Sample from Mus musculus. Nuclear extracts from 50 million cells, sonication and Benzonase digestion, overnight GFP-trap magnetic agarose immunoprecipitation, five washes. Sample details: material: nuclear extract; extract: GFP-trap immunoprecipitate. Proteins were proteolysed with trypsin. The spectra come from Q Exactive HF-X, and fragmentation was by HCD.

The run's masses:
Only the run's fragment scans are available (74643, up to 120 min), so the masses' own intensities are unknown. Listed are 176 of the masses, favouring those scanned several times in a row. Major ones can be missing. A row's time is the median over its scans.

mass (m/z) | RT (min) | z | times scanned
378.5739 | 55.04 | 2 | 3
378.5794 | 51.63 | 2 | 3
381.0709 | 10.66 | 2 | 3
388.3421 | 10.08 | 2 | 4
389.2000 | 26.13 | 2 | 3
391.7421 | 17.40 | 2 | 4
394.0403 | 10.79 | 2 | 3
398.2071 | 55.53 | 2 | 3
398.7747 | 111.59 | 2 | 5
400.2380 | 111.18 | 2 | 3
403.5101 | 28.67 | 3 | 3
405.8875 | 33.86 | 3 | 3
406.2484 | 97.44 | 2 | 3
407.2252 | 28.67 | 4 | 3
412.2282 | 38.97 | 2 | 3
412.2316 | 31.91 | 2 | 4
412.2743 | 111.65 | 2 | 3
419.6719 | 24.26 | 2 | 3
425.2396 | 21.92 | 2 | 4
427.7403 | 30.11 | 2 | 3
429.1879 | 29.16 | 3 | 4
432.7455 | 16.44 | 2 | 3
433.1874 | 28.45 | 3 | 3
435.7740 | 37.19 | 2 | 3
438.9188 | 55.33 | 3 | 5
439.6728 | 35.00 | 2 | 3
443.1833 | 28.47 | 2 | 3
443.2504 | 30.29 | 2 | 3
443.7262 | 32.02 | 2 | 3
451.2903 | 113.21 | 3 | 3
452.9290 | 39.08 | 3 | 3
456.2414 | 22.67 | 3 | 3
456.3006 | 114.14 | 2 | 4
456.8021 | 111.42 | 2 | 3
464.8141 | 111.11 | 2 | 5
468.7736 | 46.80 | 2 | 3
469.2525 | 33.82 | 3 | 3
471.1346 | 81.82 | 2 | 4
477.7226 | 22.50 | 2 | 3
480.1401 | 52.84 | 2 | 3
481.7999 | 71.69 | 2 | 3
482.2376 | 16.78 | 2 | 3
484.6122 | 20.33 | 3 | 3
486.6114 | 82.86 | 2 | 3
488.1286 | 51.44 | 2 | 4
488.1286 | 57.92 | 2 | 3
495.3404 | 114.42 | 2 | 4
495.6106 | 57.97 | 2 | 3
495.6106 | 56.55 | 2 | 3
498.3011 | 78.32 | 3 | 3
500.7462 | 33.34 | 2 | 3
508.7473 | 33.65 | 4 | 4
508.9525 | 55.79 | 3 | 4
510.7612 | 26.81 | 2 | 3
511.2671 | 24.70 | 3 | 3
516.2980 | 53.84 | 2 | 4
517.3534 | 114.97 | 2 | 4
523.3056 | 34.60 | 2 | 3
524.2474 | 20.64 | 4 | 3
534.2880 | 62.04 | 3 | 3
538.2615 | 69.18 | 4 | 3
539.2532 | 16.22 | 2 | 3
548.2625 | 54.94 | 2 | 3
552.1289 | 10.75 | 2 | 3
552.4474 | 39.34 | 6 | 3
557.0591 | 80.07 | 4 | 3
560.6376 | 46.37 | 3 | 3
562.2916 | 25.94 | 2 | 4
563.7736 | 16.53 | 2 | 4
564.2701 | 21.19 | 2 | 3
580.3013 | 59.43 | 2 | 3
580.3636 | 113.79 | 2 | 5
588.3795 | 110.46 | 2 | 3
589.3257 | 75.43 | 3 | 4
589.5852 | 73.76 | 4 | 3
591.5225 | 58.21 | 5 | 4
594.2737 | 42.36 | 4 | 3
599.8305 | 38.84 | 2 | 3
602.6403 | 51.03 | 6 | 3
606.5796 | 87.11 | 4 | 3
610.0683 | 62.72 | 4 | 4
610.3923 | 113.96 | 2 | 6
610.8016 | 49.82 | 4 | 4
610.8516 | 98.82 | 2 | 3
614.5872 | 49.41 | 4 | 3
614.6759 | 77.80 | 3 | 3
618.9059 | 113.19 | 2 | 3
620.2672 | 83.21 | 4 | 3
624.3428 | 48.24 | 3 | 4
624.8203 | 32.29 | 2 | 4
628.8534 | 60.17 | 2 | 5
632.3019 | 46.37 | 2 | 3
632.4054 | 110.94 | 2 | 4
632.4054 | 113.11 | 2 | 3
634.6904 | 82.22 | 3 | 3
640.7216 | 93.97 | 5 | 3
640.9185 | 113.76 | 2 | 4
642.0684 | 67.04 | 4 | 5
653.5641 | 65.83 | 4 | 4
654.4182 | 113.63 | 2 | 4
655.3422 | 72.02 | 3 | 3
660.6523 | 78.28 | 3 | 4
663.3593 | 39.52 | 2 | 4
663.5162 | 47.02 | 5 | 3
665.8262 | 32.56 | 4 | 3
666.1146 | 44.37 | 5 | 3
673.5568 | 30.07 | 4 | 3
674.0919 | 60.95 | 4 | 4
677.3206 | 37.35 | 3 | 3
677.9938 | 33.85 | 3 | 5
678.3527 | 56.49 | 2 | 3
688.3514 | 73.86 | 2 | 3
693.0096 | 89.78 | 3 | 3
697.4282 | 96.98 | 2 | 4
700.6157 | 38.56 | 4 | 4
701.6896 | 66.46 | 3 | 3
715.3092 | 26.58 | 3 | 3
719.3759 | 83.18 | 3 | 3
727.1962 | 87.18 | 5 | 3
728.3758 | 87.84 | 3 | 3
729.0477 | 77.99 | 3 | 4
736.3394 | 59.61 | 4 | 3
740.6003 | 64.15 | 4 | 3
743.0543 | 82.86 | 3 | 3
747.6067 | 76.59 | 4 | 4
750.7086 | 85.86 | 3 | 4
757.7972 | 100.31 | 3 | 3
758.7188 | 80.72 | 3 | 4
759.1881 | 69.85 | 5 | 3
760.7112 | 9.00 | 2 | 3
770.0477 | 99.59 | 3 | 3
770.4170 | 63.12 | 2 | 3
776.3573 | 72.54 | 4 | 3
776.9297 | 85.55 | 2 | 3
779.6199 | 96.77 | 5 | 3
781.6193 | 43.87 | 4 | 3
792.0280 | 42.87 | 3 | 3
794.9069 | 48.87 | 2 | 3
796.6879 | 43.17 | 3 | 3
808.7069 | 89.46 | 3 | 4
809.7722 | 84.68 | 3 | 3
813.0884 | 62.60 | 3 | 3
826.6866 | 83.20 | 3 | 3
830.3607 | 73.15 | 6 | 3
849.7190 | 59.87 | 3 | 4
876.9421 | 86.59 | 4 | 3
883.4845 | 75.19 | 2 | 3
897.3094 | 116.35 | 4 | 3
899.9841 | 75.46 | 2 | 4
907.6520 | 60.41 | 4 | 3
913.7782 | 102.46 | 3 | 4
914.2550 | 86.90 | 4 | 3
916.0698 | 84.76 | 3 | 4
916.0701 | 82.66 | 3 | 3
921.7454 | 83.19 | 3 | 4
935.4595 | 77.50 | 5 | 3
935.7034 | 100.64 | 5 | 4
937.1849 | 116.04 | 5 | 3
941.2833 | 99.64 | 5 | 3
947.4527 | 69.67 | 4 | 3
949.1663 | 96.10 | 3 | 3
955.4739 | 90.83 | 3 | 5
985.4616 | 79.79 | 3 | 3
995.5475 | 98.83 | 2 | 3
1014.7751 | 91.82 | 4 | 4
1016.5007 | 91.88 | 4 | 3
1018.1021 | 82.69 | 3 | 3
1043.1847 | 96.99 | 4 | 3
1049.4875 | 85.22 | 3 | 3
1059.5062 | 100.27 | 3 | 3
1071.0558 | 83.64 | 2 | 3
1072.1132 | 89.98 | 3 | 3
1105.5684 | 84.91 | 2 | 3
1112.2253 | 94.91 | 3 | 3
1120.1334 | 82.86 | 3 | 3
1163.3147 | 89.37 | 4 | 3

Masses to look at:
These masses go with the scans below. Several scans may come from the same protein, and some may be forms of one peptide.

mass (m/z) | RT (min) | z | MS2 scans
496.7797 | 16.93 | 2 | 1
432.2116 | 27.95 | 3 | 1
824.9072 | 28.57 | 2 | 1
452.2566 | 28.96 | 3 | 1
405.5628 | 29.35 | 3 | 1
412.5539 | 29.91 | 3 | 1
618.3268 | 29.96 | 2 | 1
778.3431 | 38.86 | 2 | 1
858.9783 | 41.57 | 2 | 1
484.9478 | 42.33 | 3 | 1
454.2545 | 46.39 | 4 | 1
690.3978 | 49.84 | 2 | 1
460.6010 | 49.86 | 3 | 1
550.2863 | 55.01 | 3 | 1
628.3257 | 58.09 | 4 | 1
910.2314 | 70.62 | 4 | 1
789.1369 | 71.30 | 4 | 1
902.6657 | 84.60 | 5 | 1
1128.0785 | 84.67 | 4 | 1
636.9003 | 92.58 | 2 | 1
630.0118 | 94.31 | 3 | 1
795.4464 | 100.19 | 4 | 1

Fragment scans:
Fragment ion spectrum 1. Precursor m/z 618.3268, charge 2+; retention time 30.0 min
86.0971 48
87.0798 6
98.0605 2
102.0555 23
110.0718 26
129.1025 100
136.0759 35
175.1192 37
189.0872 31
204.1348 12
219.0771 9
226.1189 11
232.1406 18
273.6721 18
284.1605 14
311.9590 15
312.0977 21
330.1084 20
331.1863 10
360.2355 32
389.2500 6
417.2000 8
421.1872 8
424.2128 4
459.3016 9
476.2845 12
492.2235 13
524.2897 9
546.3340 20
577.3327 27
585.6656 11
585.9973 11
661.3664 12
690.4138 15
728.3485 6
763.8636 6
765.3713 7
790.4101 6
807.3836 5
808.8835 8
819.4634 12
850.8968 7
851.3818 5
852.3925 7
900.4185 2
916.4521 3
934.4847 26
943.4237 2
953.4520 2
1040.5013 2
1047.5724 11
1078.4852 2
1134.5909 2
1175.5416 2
Candidate: TSLDEITSGKGK
Est. probability: 0.99
Interpreted peaks: 204.1348 (y2) | 389.2500 (y4) | 476.2845 (y5) | 577.3327 (y6) | 690.4138 (y7) | 819.4634 (y8) | 934.4847 (y9) | 1047.5724 (y10) | 524.2897 (y10^2) | 1134.5909 (y11) | 189.0872 (b2) | 417.2000 (b4) | 129.1025 (y1-H2O) | 284.1605 (b3-H2O) | 86.0971 (imm(L/I)) | 102.0555 (imm(E))

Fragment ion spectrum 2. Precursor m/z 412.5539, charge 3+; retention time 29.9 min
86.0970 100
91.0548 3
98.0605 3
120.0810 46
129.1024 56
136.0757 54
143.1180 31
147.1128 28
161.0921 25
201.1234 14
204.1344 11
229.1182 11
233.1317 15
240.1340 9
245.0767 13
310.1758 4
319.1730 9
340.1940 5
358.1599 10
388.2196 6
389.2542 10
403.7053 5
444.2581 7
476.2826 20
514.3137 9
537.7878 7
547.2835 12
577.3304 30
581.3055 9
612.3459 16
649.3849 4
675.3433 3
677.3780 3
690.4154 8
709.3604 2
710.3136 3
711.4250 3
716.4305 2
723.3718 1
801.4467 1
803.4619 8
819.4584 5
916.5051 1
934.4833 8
Same neutral mass as scan 1, at another charge and at about the same time. Recurring here: scan 1's y2, y4, y5, y6, y7, y8 and y9.
Candidate: TSLDEITSGKGK
Est. probability: 0.99
Interpreted peaks: 147.1128 (y1) | 204.1344 (y2) | 389.2542 (y4) | 476.2826 (y5) | 577.3304 (y6) | 690.4154 (y7) | 819.4584 (y8) | 934.4833 (y9) | 129.1024 (y1-H2O) | 801.4467 (y8-H2O) | 161.0921 (a2) | 358.1599 (internal-LDE) | 86.0970 (imm(L/I))

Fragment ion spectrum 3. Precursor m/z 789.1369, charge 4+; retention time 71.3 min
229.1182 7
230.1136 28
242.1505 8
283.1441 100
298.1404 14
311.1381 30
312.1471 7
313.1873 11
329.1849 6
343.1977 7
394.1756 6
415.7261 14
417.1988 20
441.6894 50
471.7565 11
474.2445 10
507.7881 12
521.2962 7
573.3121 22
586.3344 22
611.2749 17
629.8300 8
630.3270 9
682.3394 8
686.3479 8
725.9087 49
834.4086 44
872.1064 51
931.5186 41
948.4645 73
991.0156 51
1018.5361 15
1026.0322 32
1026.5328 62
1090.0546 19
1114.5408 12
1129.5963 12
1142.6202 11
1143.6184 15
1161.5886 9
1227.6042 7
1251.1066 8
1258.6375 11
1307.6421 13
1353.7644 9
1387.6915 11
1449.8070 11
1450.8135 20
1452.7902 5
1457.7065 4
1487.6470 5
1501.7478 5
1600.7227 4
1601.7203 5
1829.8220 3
Candidate: FYTQLDAAQMRNDVIEEDLAKEVQNGR
Est. probability: 0.90
Interpreted peaks: 474.2445 (y4) | 573.3121 (y5) | 415.7261 (y7^2) | 507.7881 (y9^2) | 1129.5963 (y10) | 1258.6375 (y11) | 629.8300 (y11^2) | 1387.6915 (y12) | 1251.1066 (y22^2) | 834.4086 (y22^3) | 1307.6421 (y23^2) | 872.1064 (y23^3) | 686.3479 (y24^4) | 311.1381 (b2) | 948.4645 (b16^2) | 394.1756 (b3-H2O) | 283.1441 (a2) | 229.1182 (internal-LD) | 230.1136 (internal-TQ) | 242.1505 (internal-QL) | 329.1849 (internal-AKE) | 343.1977 (internal-TQL) | 630.3270 (y11^2+i)

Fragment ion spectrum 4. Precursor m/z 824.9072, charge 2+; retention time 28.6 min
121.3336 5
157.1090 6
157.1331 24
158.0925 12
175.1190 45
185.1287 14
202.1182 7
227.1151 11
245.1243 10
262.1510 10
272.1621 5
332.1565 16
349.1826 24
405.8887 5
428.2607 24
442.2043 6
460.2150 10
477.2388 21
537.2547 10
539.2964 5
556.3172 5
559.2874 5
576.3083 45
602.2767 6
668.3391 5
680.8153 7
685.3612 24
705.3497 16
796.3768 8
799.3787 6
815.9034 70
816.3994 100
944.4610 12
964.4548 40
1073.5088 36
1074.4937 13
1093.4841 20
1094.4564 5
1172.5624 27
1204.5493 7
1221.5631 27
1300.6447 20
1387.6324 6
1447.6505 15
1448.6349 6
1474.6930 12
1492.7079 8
Candidate: ALSRQEMQEVQSSR
Est. probability: 0.99
Interpreted peaks: 175.1190 (y1) | 262.1510 (y2) | 349.1826 (y3) | 477.2388 (y4) | 576.3083 (y5) | 705.3497 (y6) | 964.4548 (y8) | 1093.4841 (y9) | 1221.5631 (y10) | 185.1287 (b2) | 272.1621 (b3) | 428.2607 (b4) | 556.3172 (b5) | 685.3612 (b6) | 816.3994 (b7) | 944.4610 (b8) | 1073.5088 (b9) | 537.2547 (b9^2) | 1172.5624 (b10) | 1300.6447 (b11) | 1474.6930 (b13) | 157.1090 (y1-H2O) | 158.0925 (y1-NH3) | 245.1243 (y2-NH3) | 332.1565 (y3-NH3) | 460.2150 (y4-NH3) | 559.2874 (y5-NH3) | 602.2767 (y10-H2O^2) | 680.8153 (y11-NH3^2) | 1447.6505 (y12-NH3) | 539.2964 (b5-NH3) | 668.3391 (b6-NH3) | 799.3787 (b7-NH3) | 157.1331 (a2) | 815.9034 (precursor-H2O^2)

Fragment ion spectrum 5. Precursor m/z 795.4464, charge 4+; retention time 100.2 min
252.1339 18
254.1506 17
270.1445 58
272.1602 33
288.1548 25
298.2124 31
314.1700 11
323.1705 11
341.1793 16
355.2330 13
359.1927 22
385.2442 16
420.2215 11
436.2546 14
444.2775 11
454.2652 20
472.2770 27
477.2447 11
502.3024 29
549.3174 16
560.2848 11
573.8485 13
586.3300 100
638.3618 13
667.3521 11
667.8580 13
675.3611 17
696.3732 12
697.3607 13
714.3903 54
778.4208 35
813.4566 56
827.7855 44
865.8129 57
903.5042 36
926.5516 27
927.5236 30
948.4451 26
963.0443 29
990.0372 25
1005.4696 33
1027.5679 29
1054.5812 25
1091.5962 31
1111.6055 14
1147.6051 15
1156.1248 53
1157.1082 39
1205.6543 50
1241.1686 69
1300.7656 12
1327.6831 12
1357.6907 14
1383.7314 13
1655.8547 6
Candidate: LSSLALIAVEQELVNKLMEPERLGGIVEK
Est. probability: 0.90
Interpreted peaks: 549.3174 (y10^2) | 963.0443 (y17^2) | 1027.5679 (y18^2) | 1091.5962 (y19^2) | 1156.1248 (y20^2) | 1205.6543 (y21^2) | 1241.1686 (y22^2) | 827.7855 (y22^3) | 288.1548 (b3) | 472.2770 (b5) | 1147.6051 (y20-NH3^2) | 270.1445 (b3-H2O) | 454.2652 (b5-H2O) | 444.2775 (a5) | 254.1506 (internal-SLA-H2O) | 272.1602 (internal-SLA) | 298.2124 (internal-LAL) | 359.1927 (internal-SSLA) | 385.2442 (internal-SLAL)

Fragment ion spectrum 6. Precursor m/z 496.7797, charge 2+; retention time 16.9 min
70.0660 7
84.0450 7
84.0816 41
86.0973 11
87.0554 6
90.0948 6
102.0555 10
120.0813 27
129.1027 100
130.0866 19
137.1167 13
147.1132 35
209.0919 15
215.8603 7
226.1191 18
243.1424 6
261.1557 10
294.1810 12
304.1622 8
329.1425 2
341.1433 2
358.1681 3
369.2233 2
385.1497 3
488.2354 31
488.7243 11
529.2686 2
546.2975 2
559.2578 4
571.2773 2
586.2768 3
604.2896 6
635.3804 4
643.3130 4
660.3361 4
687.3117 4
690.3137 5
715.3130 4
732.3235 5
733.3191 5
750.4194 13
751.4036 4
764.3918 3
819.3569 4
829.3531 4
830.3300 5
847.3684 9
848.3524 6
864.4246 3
Candidate: NKDNVKFK
Est. probability: 0.99
Interpreted peaks: 147.1132 (y1) | 294.1810 (y2) | 635.3804 (y5) | 243.1424 (b2) | 358.1681 (b3) | 571.2773 (b5) | 130.0866 (y1-NH3) | 226.1191 (b2-NH3) | 341.1433 (b3-NH3) | 87.0554 (a1) | 329.1425 (internal-DNV) | 120.0813 (imm(F))
Probable second peptide in the scan: EGFNRENK (2+), giving 546.2975 (y4) | 660.3361 (y5) | 733.3191 (b6) | 864.4246 (y7)

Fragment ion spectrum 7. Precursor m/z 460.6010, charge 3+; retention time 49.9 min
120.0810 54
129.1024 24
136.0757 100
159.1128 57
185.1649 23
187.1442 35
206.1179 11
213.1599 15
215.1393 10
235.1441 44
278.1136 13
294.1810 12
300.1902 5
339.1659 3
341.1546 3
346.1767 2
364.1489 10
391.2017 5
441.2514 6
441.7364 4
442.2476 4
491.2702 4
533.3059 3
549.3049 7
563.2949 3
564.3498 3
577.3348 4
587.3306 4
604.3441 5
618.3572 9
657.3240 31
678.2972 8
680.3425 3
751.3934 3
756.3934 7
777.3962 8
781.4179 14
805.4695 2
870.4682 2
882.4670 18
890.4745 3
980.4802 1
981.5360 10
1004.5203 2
Candidate: SVLVVTYSDLKR
Est. probability: 0.90
Interpreted peaks: 618.3572 (y5) | 781.4179 (y6) | 882.4670 (y7) | 441.7364 (y7^2) | 981.5360 (y8) | 491.2702 (y8^2) | 300.1902 (b3) | 159.1128 (a2) | 136.0757 (imm(Y))

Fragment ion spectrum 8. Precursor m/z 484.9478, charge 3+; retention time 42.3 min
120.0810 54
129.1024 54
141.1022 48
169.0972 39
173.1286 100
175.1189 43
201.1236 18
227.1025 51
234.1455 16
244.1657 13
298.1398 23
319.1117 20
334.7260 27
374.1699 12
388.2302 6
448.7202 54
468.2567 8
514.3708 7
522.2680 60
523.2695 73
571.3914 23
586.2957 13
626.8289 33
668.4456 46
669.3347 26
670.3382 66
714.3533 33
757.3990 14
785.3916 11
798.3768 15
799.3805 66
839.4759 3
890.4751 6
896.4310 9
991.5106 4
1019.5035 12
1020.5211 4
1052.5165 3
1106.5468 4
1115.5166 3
Candidate: SRAEAAAGAPGIILR
Est. probability: 0.90
Interpreted peaks: 175.1189 (y1) | 514.3708 (y4) | 571.3914 (y5) | 668.4456 (y6) | 334.7260 (y6^2) | 586.2957 (b6) | 714.3533 (b8) | 785.3916 (b9) | 757.3990 (a9)
Probable second peptide in the scan: APEFPSYR (2+), giving 169.0972 (b2) | 298.1398 (b3) | 522.2680 (y4) | 669.3347 (y5) | 798.3768 (y6)

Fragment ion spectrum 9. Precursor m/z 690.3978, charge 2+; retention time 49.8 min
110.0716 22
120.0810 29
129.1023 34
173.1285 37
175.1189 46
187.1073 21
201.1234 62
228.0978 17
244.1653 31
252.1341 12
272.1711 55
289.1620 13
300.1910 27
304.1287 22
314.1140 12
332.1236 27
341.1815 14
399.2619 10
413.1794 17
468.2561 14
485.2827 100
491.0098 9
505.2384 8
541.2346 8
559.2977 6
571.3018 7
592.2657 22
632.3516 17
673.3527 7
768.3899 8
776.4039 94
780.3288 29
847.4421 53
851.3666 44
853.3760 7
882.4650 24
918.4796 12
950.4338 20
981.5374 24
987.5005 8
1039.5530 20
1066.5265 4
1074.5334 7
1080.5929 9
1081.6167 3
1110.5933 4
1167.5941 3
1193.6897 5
The same neutral mass as scan 7, at another charge and at about the same time. Recurring here: scan 7's b3, y7 and y8.
Candidate: SVLVVTYSDLKR
Est. probability: 0.90
Interpreted peaks: 175.1189 (y1) | 882.4650 (y7) | 981.5374 (y8) | 1080.5929 (y9) | 1193.6897 (y10) | 187.1073 (b2) | 300.1910 (b3) | 399.2619 (b4)

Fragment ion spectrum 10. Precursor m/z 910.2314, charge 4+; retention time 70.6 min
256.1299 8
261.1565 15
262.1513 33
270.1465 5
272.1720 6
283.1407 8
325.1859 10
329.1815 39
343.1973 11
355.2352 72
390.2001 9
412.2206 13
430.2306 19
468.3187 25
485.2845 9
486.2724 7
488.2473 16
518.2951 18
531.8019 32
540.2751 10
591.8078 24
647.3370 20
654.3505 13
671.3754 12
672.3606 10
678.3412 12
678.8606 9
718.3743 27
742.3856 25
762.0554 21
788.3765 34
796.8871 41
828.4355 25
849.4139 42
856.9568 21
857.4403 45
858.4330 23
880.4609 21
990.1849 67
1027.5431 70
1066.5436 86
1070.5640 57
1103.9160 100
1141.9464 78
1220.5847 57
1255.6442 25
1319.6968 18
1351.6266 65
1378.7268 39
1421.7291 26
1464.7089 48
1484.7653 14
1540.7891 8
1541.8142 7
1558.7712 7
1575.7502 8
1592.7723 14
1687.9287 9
Candidate: SQITQLESLKQLHGFTITEQPFPLQREPESR
Est. probability: 0.90
Interpreted peaks: 262.1513 (y2) | 488.2473 (y4) | 742.3856 (y12^2) | 857.4403 (y14^2) | 1066.5436 (y18^2) | 1255.6442 (y21^2) | 1319.6968 (y22^2) | 1027.5431 (y26^3) | 1103.9160 (y28^3) | 329.1815 (b3) | 430.2306 (b4) | 671.3754 (b6) | 412.2206 (b4-H2O) | 540.2751 (b5-H2O) | 654.3505 (b6-NH3) | 325.1859 (internal-QIT-H2O) | 343.1973 (internal-QIT) | 486.2724 (internal-FPLQ)
Probable second peptide in the scan: LIQLMEEIMAEKENK (2+), giving 261.1565 (y2) | 355.2352 (b3) | 390.2001 (y3) | 468.3187 (b4) | 518.2951 (y4) | 647.3370 (y5) | 718.3743 (y6) | 849.4139 (y7) | 1220.5847 (y10) | 1351.6266 (y11) | 1464.7089 (y12) | 1592.7723 (y13)

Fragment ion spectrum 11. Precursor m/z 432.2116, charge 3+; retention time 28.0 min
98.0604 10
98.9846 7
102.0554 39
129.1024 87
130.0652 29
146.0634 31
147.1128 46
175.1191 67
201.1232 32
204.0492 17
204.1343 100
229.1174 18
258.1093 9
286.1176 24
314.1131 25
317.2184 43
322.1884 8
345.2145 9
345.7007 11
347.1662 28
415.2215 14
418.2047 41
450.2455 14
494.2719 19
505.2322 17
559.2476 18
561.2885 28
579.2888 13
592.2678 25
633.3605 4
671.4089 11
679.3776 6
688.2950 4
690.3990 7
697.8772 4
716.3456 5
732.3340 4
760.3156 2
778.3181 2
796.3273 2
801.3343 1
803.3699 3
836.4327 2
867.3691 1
Candidate: (ac)-MEREKEQFR
Est. probability: 0.99
Interpreted peaks: 175.1191 (y1) | 322.1884 (y2) | 450.2455 (y3) | 579.2888 (y4) | 836.4327 (y6) | 561.2885 (y8^2) | 716.3456 (b5) | 146.0634 (a1) | 102.0554 (imm(E))

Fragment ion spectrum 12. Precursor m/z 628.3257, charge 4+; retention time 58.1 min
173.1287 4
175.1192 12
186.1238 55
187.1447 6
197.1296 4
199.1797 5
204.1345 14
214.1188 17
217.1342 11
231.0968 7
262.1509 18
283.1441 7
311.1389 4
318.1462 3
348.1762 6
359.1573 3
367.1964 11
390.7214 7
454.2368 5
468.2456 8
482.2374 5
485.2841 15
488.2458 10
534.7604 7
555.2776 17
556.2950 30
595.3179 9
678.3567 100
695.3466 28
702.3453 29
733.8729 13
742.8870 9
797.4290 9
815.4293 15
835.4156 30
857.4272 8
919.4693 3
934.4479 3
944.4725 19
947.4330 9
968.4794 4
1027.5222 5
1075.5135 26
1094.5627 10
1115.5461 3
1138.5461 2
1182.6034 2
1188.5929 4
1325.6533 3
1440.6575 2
Relative to scan 10, the neutral mass is about 1127.62 Da lighter. Recurring here: scan 10's y2, y4 and y14^2.
Candidate: QLHGFTITEQPFPLQREPESR
Est. probability: 0.90
Interpreted peaks: 175.1192 (y1) | 262.1509 (y2) | 488.2458 (y4) | 556.2950 (y9^2) | 678.3567 (y11^2) | 857.4272 (y14^2) | 797.4290 (b7) | 1027.5222 (b9) | 1094.5627 (y9-NH3) | 733.8729 (y12-NH3^2) | 1182.6034 (y20-H2O^2) | 283.1441 (b5-H2O^2) | 1138.5461 (b10-NH3) | 359.1573 (internal-TEQ)
Probable second peptide in the scan: NVTKDHIMEIFSTYGK (3+), giving 204.1345 (y2) | 214.1188 (b2) | 367.1964 (y3) | 468.2456 (y4) | 555.2776 (y5) | 695.3466 (b6) | 702.3453 (y6) | 815.4293 (y7) | 944.4725 (y8) | 1075.5135 (y9) | 1188.5929 (y10) | 1325.6533 (y11)

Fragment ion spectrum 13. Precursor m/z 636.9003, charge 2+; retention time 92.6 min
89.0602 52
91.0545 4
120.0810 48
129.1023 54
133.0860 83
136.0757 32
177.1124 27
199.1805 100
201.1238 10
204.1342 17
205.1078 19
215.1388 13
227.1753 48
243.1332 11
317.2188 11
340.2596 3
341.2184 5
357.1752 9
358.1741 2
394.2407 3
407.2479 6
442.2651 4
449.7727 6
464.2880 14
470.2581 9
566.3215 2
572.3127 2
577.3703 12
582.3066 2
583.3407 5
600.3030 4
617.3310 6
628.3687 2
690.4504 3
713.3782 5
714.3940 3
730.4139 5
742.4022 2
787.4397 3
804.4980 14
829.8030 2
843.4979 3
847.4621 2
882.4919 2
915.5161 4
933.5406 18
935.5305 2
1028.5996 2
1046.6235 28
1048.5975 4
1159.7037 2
Candidate: LIIENILFLGK
Est. probability: 0.99
Interpreted peaks: 204.1342 (y2) | 317.2188 (y3) | 464.2880 (y4) | 577.3703 (y5) | 690.4504 (y6) | 804.4980 (y7) | 933.5406 (y8) | 1046.6235 (y9) | 1159.7037 (y10) | 227.1753 (b2) | 340.2596 (b3) | 583.3407 (b5) | 129.1023 (y1-H2O) | 394.2407 (y7-NH3^2) | 566.3215 (b5-NH3) | 199.1805 (a2) | 215.1388 (internal-IE-CO) | 243.1332 (internal-IE) | 341.2184 (internal-NIL) | 357.1752 (internal-IEN) | 470.2581 (internal-IIEN) | 120.0810 (imm(F))

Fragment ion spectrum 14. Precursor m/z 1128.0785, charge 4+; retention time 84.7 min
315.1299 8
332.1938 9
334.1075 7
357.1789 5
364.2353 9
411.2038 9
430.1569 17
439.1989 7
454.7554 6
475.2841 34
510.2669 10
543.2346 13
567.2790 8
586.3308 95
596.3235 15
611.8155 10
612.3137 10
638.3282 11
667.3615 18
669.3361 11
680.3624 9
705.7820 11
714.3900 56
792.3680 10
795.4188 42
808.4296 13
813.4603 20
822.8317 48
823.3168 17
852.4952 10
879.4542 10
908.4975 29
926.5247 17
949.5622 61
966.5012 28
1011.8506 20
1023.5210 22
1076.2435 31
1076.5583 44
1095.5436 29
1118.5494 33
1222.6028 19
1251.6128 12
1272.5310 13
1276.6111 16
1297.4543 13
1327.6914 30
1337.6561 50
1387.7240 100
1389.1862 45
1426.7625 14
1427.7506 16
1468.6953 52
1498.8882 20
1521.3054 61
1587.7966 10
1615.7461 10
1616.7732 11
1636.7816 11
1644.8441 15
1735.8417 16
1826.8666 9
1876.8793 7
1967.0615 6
Candidate: HLITMAQIDQADMPAVPTEVDSYHSLFPLEPLPPPNRIQK
Est. probability: 0.90
Interpreted peaks: 852.4952 (y7) | 949.5622 (y8) | 475.2841 (y8^2) | 1498.8882 (y13) | 1387.7240 (y24^2) | 1521.3054 (y27^2) | 364.2353 (b3) | 596.3235 (b5) | 667.3615 (b6) | 795.4188 (b7) | 908.4975 (b8) | 454.7554 (b8^2) | 1023.5210 (b9) | 611.8155 (b11^2) | 1337.6561 (b12) | 669.3361 (b12^2) | 1468.6953 (b13) | 1636.7816 (b15) | 1735.8417 (b16) | 315.1299 (internal-DQA) | 357.1789 (internal-QID) | 430.1569 (internal-DQAD) | 612.3137 (b11^2+i)

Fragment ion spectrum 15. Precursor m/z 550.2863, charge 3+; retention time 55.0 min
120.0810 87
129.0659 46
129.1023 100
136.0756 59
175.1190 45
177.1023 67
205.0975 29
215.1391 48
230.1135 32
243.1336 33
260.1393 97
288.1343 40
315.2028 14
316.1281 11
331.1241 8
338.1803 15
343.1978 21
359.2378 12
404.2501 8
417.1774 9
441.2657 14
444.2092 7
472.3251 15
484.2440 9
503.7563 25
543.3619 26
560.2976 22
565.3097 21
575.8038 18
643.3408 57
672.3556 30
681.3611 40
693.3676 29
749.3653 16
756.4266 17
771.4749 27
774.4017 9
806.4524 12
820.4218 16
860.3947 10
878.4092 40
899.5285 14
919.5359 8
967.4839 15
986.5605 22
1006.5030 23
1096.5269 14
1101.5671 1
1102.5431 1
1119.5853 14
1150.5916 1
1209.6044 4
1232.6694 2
Candidate: TWEILKEDETGSLK
Est. probability: 0.99
Interpreted peaks: 404.2501 (y4) | 749.3653 (y7) | 878.4092 (y8) | 1006.5030 (y9) | 503.7563 (y9^2) | 1119.5853 (y10) | 560.2976 (y10^2) | 1232.6694 (y11) | 681.3611 (y12^2) | 774.4017 (y13^2) | 288.1343 (b2) | 417.1774 (b3) | 643.3408 (b5) | 129.1023 (y1-H2O) | 860.3947 (y8-H2O) | 1101.5671 (y10-H2O) | 672.3556 (y12-H2O^2) | 260.1393 (a2)

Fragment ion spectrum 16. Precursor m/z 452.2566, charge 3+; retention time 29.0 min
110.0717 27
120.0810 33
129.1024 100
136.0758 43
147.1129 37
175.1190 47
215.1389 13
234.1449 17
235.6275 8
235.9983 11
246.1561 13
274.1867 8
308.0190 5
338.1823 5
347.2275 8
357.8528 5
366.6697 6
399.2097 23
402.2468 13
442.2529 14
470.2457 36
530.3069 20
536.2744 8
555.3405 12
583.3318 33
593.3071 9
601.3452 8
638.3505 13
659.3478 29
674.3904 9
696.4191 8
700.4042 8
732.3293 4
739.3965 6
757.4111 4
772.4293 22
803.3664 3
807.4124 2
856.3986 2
Candidate: RQNALLEQQVR
Est. probability: 0.99
Interpreted peaks: 175.1190 (y1) | 274.1867 (y2) | 402.2468 (y3) | 530.3069 (y4) | 659.3478 (y5) | 772.4293 (y6) | 399.2097 (b3) | 470.2457 (b4) | 235.6275 (b4^2) | 583.3318 (b5) | 696.4191 (b6) | 442.2529 (a4) | 555.3405 (a5)

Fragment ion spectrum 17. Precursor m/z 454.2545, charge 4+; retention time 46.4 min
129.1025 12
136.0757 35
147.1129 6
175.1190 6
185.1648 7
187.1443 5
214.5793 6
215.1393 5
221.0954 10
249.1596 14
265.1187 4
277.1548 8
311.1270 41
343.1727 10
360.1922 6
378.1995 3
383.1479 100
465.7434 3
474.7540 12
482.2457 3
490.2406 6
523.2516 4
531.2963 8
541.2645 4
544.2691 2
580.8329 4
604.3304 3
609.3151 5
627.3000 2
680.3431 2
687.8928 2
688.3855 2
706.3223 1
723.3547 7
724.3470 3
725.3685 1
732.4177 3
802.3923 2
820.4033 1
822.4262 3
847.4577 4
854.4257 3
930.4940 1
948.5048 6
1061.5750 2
Candidate: YLYTLVITDKEKAEK
Est. probability: 0.99
Interpreted peaks: 147.1129 (y1) | 604.3304 (y5) | 732.4177 (y6) | 847.4577 (y7) | 948.5048 (y8) | 474.7540 (y8^2) | 1061.5750 (y9) | 531.2963 (y9^2) | 580.8329 (y10^2) | 687.8928 (y12^2) | 277.1548 (b2) | 541.2645 (b4) | 129.1025 (y1-H2O) | 930.4940 (y8-H2O) | 465.7434 (y8-H2O^2) | 523.2516 (b4-H2O) | 249.1596 (a2) | 360.1922 (internal-LYT-H2O) | 378.1995 (internal-LYT) | 136.0757 (imm(Y))
Probable second peptide in the scan: RADFHVGAHVNTFWR (4+), giving 175.1190 (y1) | 343.1727 (b3) | 490.2406 (b4) | 609.3151 (y4) | 627.3000 (b5) | 723.3547 (y5) | 822.4262 (y6) | 854.4257 (b8)

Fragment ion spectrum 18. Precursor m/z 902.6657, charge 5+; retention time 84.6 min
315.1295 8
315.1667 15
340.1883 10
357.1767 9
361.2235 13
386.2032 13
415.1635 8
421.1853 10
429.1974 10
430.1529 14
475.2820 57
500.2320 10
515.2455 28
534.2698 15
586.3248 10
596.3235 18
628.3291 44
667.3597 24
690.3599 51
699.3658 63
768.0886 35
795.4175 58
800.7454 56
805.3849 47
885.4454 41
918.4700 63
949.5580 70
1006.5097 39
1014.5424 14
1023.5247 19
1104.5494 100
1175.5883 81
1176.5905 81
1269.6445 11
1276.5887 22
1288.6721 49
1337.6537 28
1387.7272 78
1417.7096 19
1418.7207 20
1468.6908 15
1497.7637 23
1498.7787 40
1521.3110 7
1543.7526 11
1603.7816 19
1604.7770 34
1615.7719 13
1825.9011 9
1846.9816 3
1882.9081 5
The same neutral mass as scan 14, in a different charge state and at about the same time. The peaks in common include scan 14's b7, b9, b12, b13, y8, y8^2, y24^2 and y27^2.
Candidate: HLITMAQIDQADMPAVPTEVDSYHSLFPLEPLPPPNRIQK
Est. probability: 0.60
Could also be: anything else 0.40
Interpreted peaks: 949.5580 (y8) | 475.2820 (y8^2) | 1288.6721 (y22^2) | 1387.7272 (y24^2) | 1521.3110 (y27^2) | 1014.5424 (y27^3) | 596.3235 (b5) | 667.3597 (b6) | 795.4175 (b7) | 1023.5247 (b9) | 1337.6537 (b12) | 1468.6908 (b13) | 1006.5097 (b9-NH3) | 315.1295 (internal-DQA) | 340.1883 (internal-PLE) | 357.1767 (internal-QID) | 415.1635 (internal-ADMP)
Probable second peptide in the scan: AKDAELAWIDGVLDMR (2+), giving 315.1667 (b3) | 386.2032 (b4) | 421.1853 (y3) | 515.2455 (b5) | 534.2698 (y4) | 628.3291 (b6) | 690.3599 (y6) | 699.3658 (b7) | 805.3849 (y7) | 885.4454 (b8) | 918.4700 (y8) | 1104.5494 (y9) | 1175.5883 (y10) | 1269.6445 (b12) | 1417.7096 (y12) | 1497.7637 (b14) | 1603.7816 (y14)

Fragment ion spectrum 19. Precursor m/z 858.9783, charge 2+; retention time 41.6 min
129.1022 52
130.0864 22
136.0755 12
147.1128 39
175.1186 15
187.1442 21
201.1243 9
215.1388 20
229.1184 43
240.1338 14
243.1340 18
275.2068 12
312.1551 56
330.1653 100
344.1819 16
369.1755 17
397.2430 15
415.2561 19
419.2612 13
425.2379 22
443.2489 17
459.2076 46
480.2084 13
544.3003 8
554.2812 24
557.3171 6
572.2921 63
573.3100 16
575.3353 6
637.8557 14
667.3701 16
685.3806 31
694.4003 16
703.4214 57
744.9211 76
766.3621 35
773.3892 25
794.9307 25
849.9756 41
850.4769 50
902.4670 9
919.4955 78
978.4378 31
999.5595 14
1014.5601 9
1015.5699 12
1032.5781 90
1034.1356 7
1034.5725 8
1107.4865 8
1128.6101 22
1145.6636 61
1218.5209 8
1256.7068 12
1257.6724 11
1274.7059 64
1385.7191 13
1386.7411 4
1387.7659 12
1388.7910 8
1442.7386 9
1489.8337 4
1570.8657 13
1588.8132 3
Candidate: IDTIEIITDRQSGKK
Est. probability: 0.99
Interpreted peaks: 147.1128 (y1) | 275.2068 (y2) | 419.2612 (y4) | 703.4214 (y6) | 919.4955 (y8) | 1032.5781 (y9) | 1145.6636 (y10) | 1274.7059 (y11) | 637.8557 (y11^2) | 694.4003 (y12^2) | 744.9211 (y13^2) | 229.1184 (b2) | 330.1653 (b3) | 443.2489 (b4) | 572.2921 (b5) | 685.3806 (b6) | 1385.7191 (b12) | 1442.7386 (b13) | 129.1022 (y1-H2O) | 130.0864 (y1-NH3) | 902.4670 (y8-NH3) | 1014.5601 (y9-H2O) | 1257.6724 (y11-NH3) | 312.1551 (b3-H2O) | 425.2379 (b4-H2O) | 554.2812 (b5-H2O) | 667.3701 (b6-H2O) | 201.1243 (a2) | 415.2561 (a4) | 544.3003 (a5) | 849.9756 (precursor-H2O^2) | 187.1442 (internal-TI-CO) | 215.1388 (internal-TI) | 243.1340 (internal-IE) | 344.1819 (internal-TIE) | 459.2076 (internal-DTIE) | 850.4769 (precursor-H2O^2+i)

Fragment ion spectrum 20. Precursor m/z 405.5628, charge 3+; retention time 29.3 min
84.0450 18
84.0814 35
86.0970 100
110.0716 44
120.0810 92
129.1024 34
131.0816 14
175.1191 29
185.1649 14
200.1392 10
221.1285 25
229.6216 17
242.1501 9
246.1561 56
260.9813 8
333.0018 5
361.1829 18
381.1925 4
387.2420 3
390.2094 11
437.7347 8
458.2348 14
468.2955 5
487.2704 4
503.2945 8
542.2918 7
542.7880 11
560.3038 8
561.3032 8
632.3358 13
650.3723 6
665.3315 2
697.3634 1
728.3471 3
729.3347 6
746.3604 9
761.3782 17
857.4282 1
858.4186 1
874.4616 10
Candidate: IQVLEAEREK
Est. probability: 0.99
Interpreted peaks: 561.3032 (y4) | 632.3358 (y5) | 761.3782 (y6) | 381.1925 (y6^2) | 874.4616 (y7) | 437.7347 (y7^2) | 487.2704 (y8^2) | 242.1501 (b2) | 129.1024 (y1-H2O) | 857.4282 (y7-NH3) | 542.2918 (y9-H2O^2) | 542.7880 (y9-NH3^2) | 84.0450 (imm(E-H2O)) | 84.0814 (imm(K-NH3)) | 86.0970 (imm(L/I))

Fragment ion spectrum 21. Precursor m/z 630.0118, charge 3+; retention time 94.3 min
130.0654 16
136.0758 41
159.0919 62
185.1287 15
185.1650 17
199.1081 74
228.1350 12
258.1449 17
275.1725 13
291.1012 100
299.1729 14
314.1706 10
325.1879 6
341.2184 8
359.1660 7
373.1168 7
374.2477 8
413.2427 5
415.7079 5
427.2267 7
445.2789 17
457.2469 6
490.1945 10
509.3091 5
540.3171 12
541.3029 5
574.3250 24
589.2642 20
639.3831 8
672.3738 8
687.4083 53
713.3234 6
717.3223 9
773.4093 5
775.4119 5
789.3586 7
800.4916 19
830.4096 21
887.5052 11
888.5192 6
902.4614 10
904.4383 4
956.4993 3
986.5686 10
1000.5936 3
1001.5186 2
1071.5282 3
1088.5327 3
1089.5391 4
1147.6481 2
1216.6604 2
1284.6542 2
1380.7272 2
Candidate: LANPLYTEWILEAVQK
Est. probability: 0.99
Interpreted peaks: 275.1725 (y2) | 445.2789 (y4) | 574.3250 (y5) | 687.4083 (y6) | 800.4916 (y7) | 986.5686 (y8) | 1216.6604 (y10) | 185.1287 (b2) | 299.1729 (b3) | 509.3091 (b5) | 672.3738 (b6) | 902.4614 (b8) | 1088.5327 (b9) | 258.1449 (y2-NH3) | 1071.5282 (b9-NH3) | 228.1350 (internal-VQ) | 314.1706 (internal-LEA) | 325.1879 (internal-NPL) | 413.2427 (internal-LEAV) | 136.0758 (imm(Y)) | 159.0919 (imm(W)) | 1089.5391 (b9+i)

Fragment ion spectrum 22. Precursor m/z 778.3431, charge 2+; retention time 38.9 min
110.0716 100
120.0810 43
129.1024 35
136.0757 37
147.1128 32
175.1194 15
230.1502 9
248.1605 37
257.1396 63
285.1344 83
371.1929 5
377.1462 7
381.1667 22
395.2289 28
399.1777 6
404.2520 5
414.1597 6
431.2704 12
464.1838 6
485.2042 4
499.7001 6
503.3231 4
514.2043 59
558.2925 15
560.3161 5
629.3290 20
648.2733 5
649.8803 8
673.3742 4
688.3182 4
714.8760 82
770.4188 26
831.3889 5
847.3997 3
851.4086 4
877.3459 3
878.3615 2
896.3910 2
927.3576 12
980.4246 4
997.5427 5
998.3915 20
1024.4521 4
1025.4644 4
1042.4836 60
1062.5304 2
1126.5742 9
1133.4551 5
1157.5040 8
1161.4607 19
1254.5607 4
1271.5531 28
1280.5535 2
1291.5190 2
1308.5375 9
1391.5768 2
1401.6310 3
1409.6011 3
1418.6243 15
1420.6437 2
Candidate: HFNDPNSDAYFTK
Est. probability: 0.99
Interpreted peaks: 147.1128 (y1) | 248.1605 (y2) | 395.2289 (y3) | 558.2925 (y4) | 629.3290 (y5) | 831.3889 (y7) | 1042.4836 (y9) | 1157.5040 (y10) | 1271.5531 (y11) | 1418.6243 (y12) | 285.1344 (b2) | 399.1777 (b3) | 514.2043 (b4) | 927.3576 (b8) | 464.1838 (b8^2) | 998.3915 (b9) | 499.7001 (b9^2) | 1161.4607 (b10) | 1308.5375 (b11) | 129.1024 (y1-H2O) | 230.1502 (y2-H2O) | 1025.4644 (y9-NH3) | 381.1667 (b3-H2O) | 1391.5768 (b12-H2O) | 257.1396 (a2) | 377.1462 (internal-FND) | 414.1597 (internal-DPNS) | 110.0716 (imm(H)) | 120.0810 (imm(F)) | 136.0757 (imm(Y))

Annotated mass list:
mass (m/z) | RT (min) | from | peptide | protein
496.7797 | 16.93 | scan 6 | NKDNVKFK | Rpl38
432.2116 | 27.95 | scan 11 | (ac)-MEREKEQFR | a variant or close relative of Hnrnpa2b1
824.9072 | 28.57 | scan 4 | ALSRQEMQEVQSSR | Hnrnpa2b1
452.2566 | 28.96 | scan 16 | RQNALLEQQVR | Max
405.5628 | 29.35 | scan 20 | IQVLEAEREK | Cep55
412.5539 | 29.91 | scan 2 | TSLDEITSGKGK | Cep55
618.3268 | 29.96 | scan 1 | TSLDEITSGKGK | Cep55
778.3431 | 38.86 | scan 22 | HFNDPNSDAYFTK | Pan3
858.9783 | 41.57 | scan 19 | IDTIEIITDRQSGKK | Hnrnpa2b1
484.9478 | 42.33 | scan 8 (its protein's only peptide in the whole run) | SRAEAAAGAPGIILR | Psmc3ip (rests on one peptide)
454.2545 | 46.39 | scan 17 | YLYTLVITDKEKAEK | Rpl38
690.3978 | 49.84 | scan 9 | SVLVVTYSDLKR | Pan3
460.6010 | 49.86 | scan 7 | SVLVVTYSDLKR | Pan3
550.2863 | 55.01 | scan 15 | TWEILKEDETGSLK | Gtf2h2
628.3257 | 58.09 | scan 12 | QLHGFTITEQPFPLQREPESR | Cep55
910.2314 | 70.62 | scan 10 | SQITQLESLKQLHGFTITEQPFPLQREPESR | Cep55
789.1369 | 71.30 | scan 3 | FYTQLDAAQMRNDVIEEDLAKEVQNGR | Pan3
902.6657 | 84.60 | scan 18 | HLITMAQIDQADMPAVPTEVDSYHSLFPLEPLPPPNRIQK (uncertain) | Pan3, if the peptide is right
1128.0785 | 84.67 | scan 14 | HLITMAQIDQADMPAVPTEVDSYHSLFPLEPLPPPNRIQK | Pan3
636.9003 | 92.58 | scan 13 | LIIENILFLGK | Zmym1
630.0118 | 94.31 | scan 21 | LANPLYTEWILEAVQK | Kat6b
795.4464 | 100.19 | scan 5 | LSSLALIAVEQELVNKLMEPERLGGIVEK | Zmym1

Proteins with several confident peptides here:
- Scans 1, 2, 10, 12 and 20: 4 peptides of Centrosomal protein of 55 kDa (Cep55, Q8BT07). These scans cover residues 39-50, 63-72 and 388-418 of its 462 residues.
- Scans 3, 7, 9, 14 and 22: 4 peptides of PAN2-PAN3 deadenylation complex subunit Pan3 (Pan3, Q640Q5). These scans cover residues 457-496, 582-594, 753-779 and 859-870 of its 887 residues. Scan 18 may belong here too.
- Scans 4, 11 and 19: 3 peptides of Heterogeneous nuclear ribonucleoproteins A2/B1 (Hnrnpa2b1, O88569) or of its close relatives.
- Scans 5 and 13: 2 peptides of Zinc finger, MYM domain containing 1 (Zmym1, Q3TJB1). These scans cover residues 398-408 and 947-975 of its 983 residues.
- Scans 6 and 17: 2 peptides of Large ribosomal subunit protein eL38 (Rpl38, Q9JJI8). These scans cover residues 28-35 and 41-55 of its 70 residues.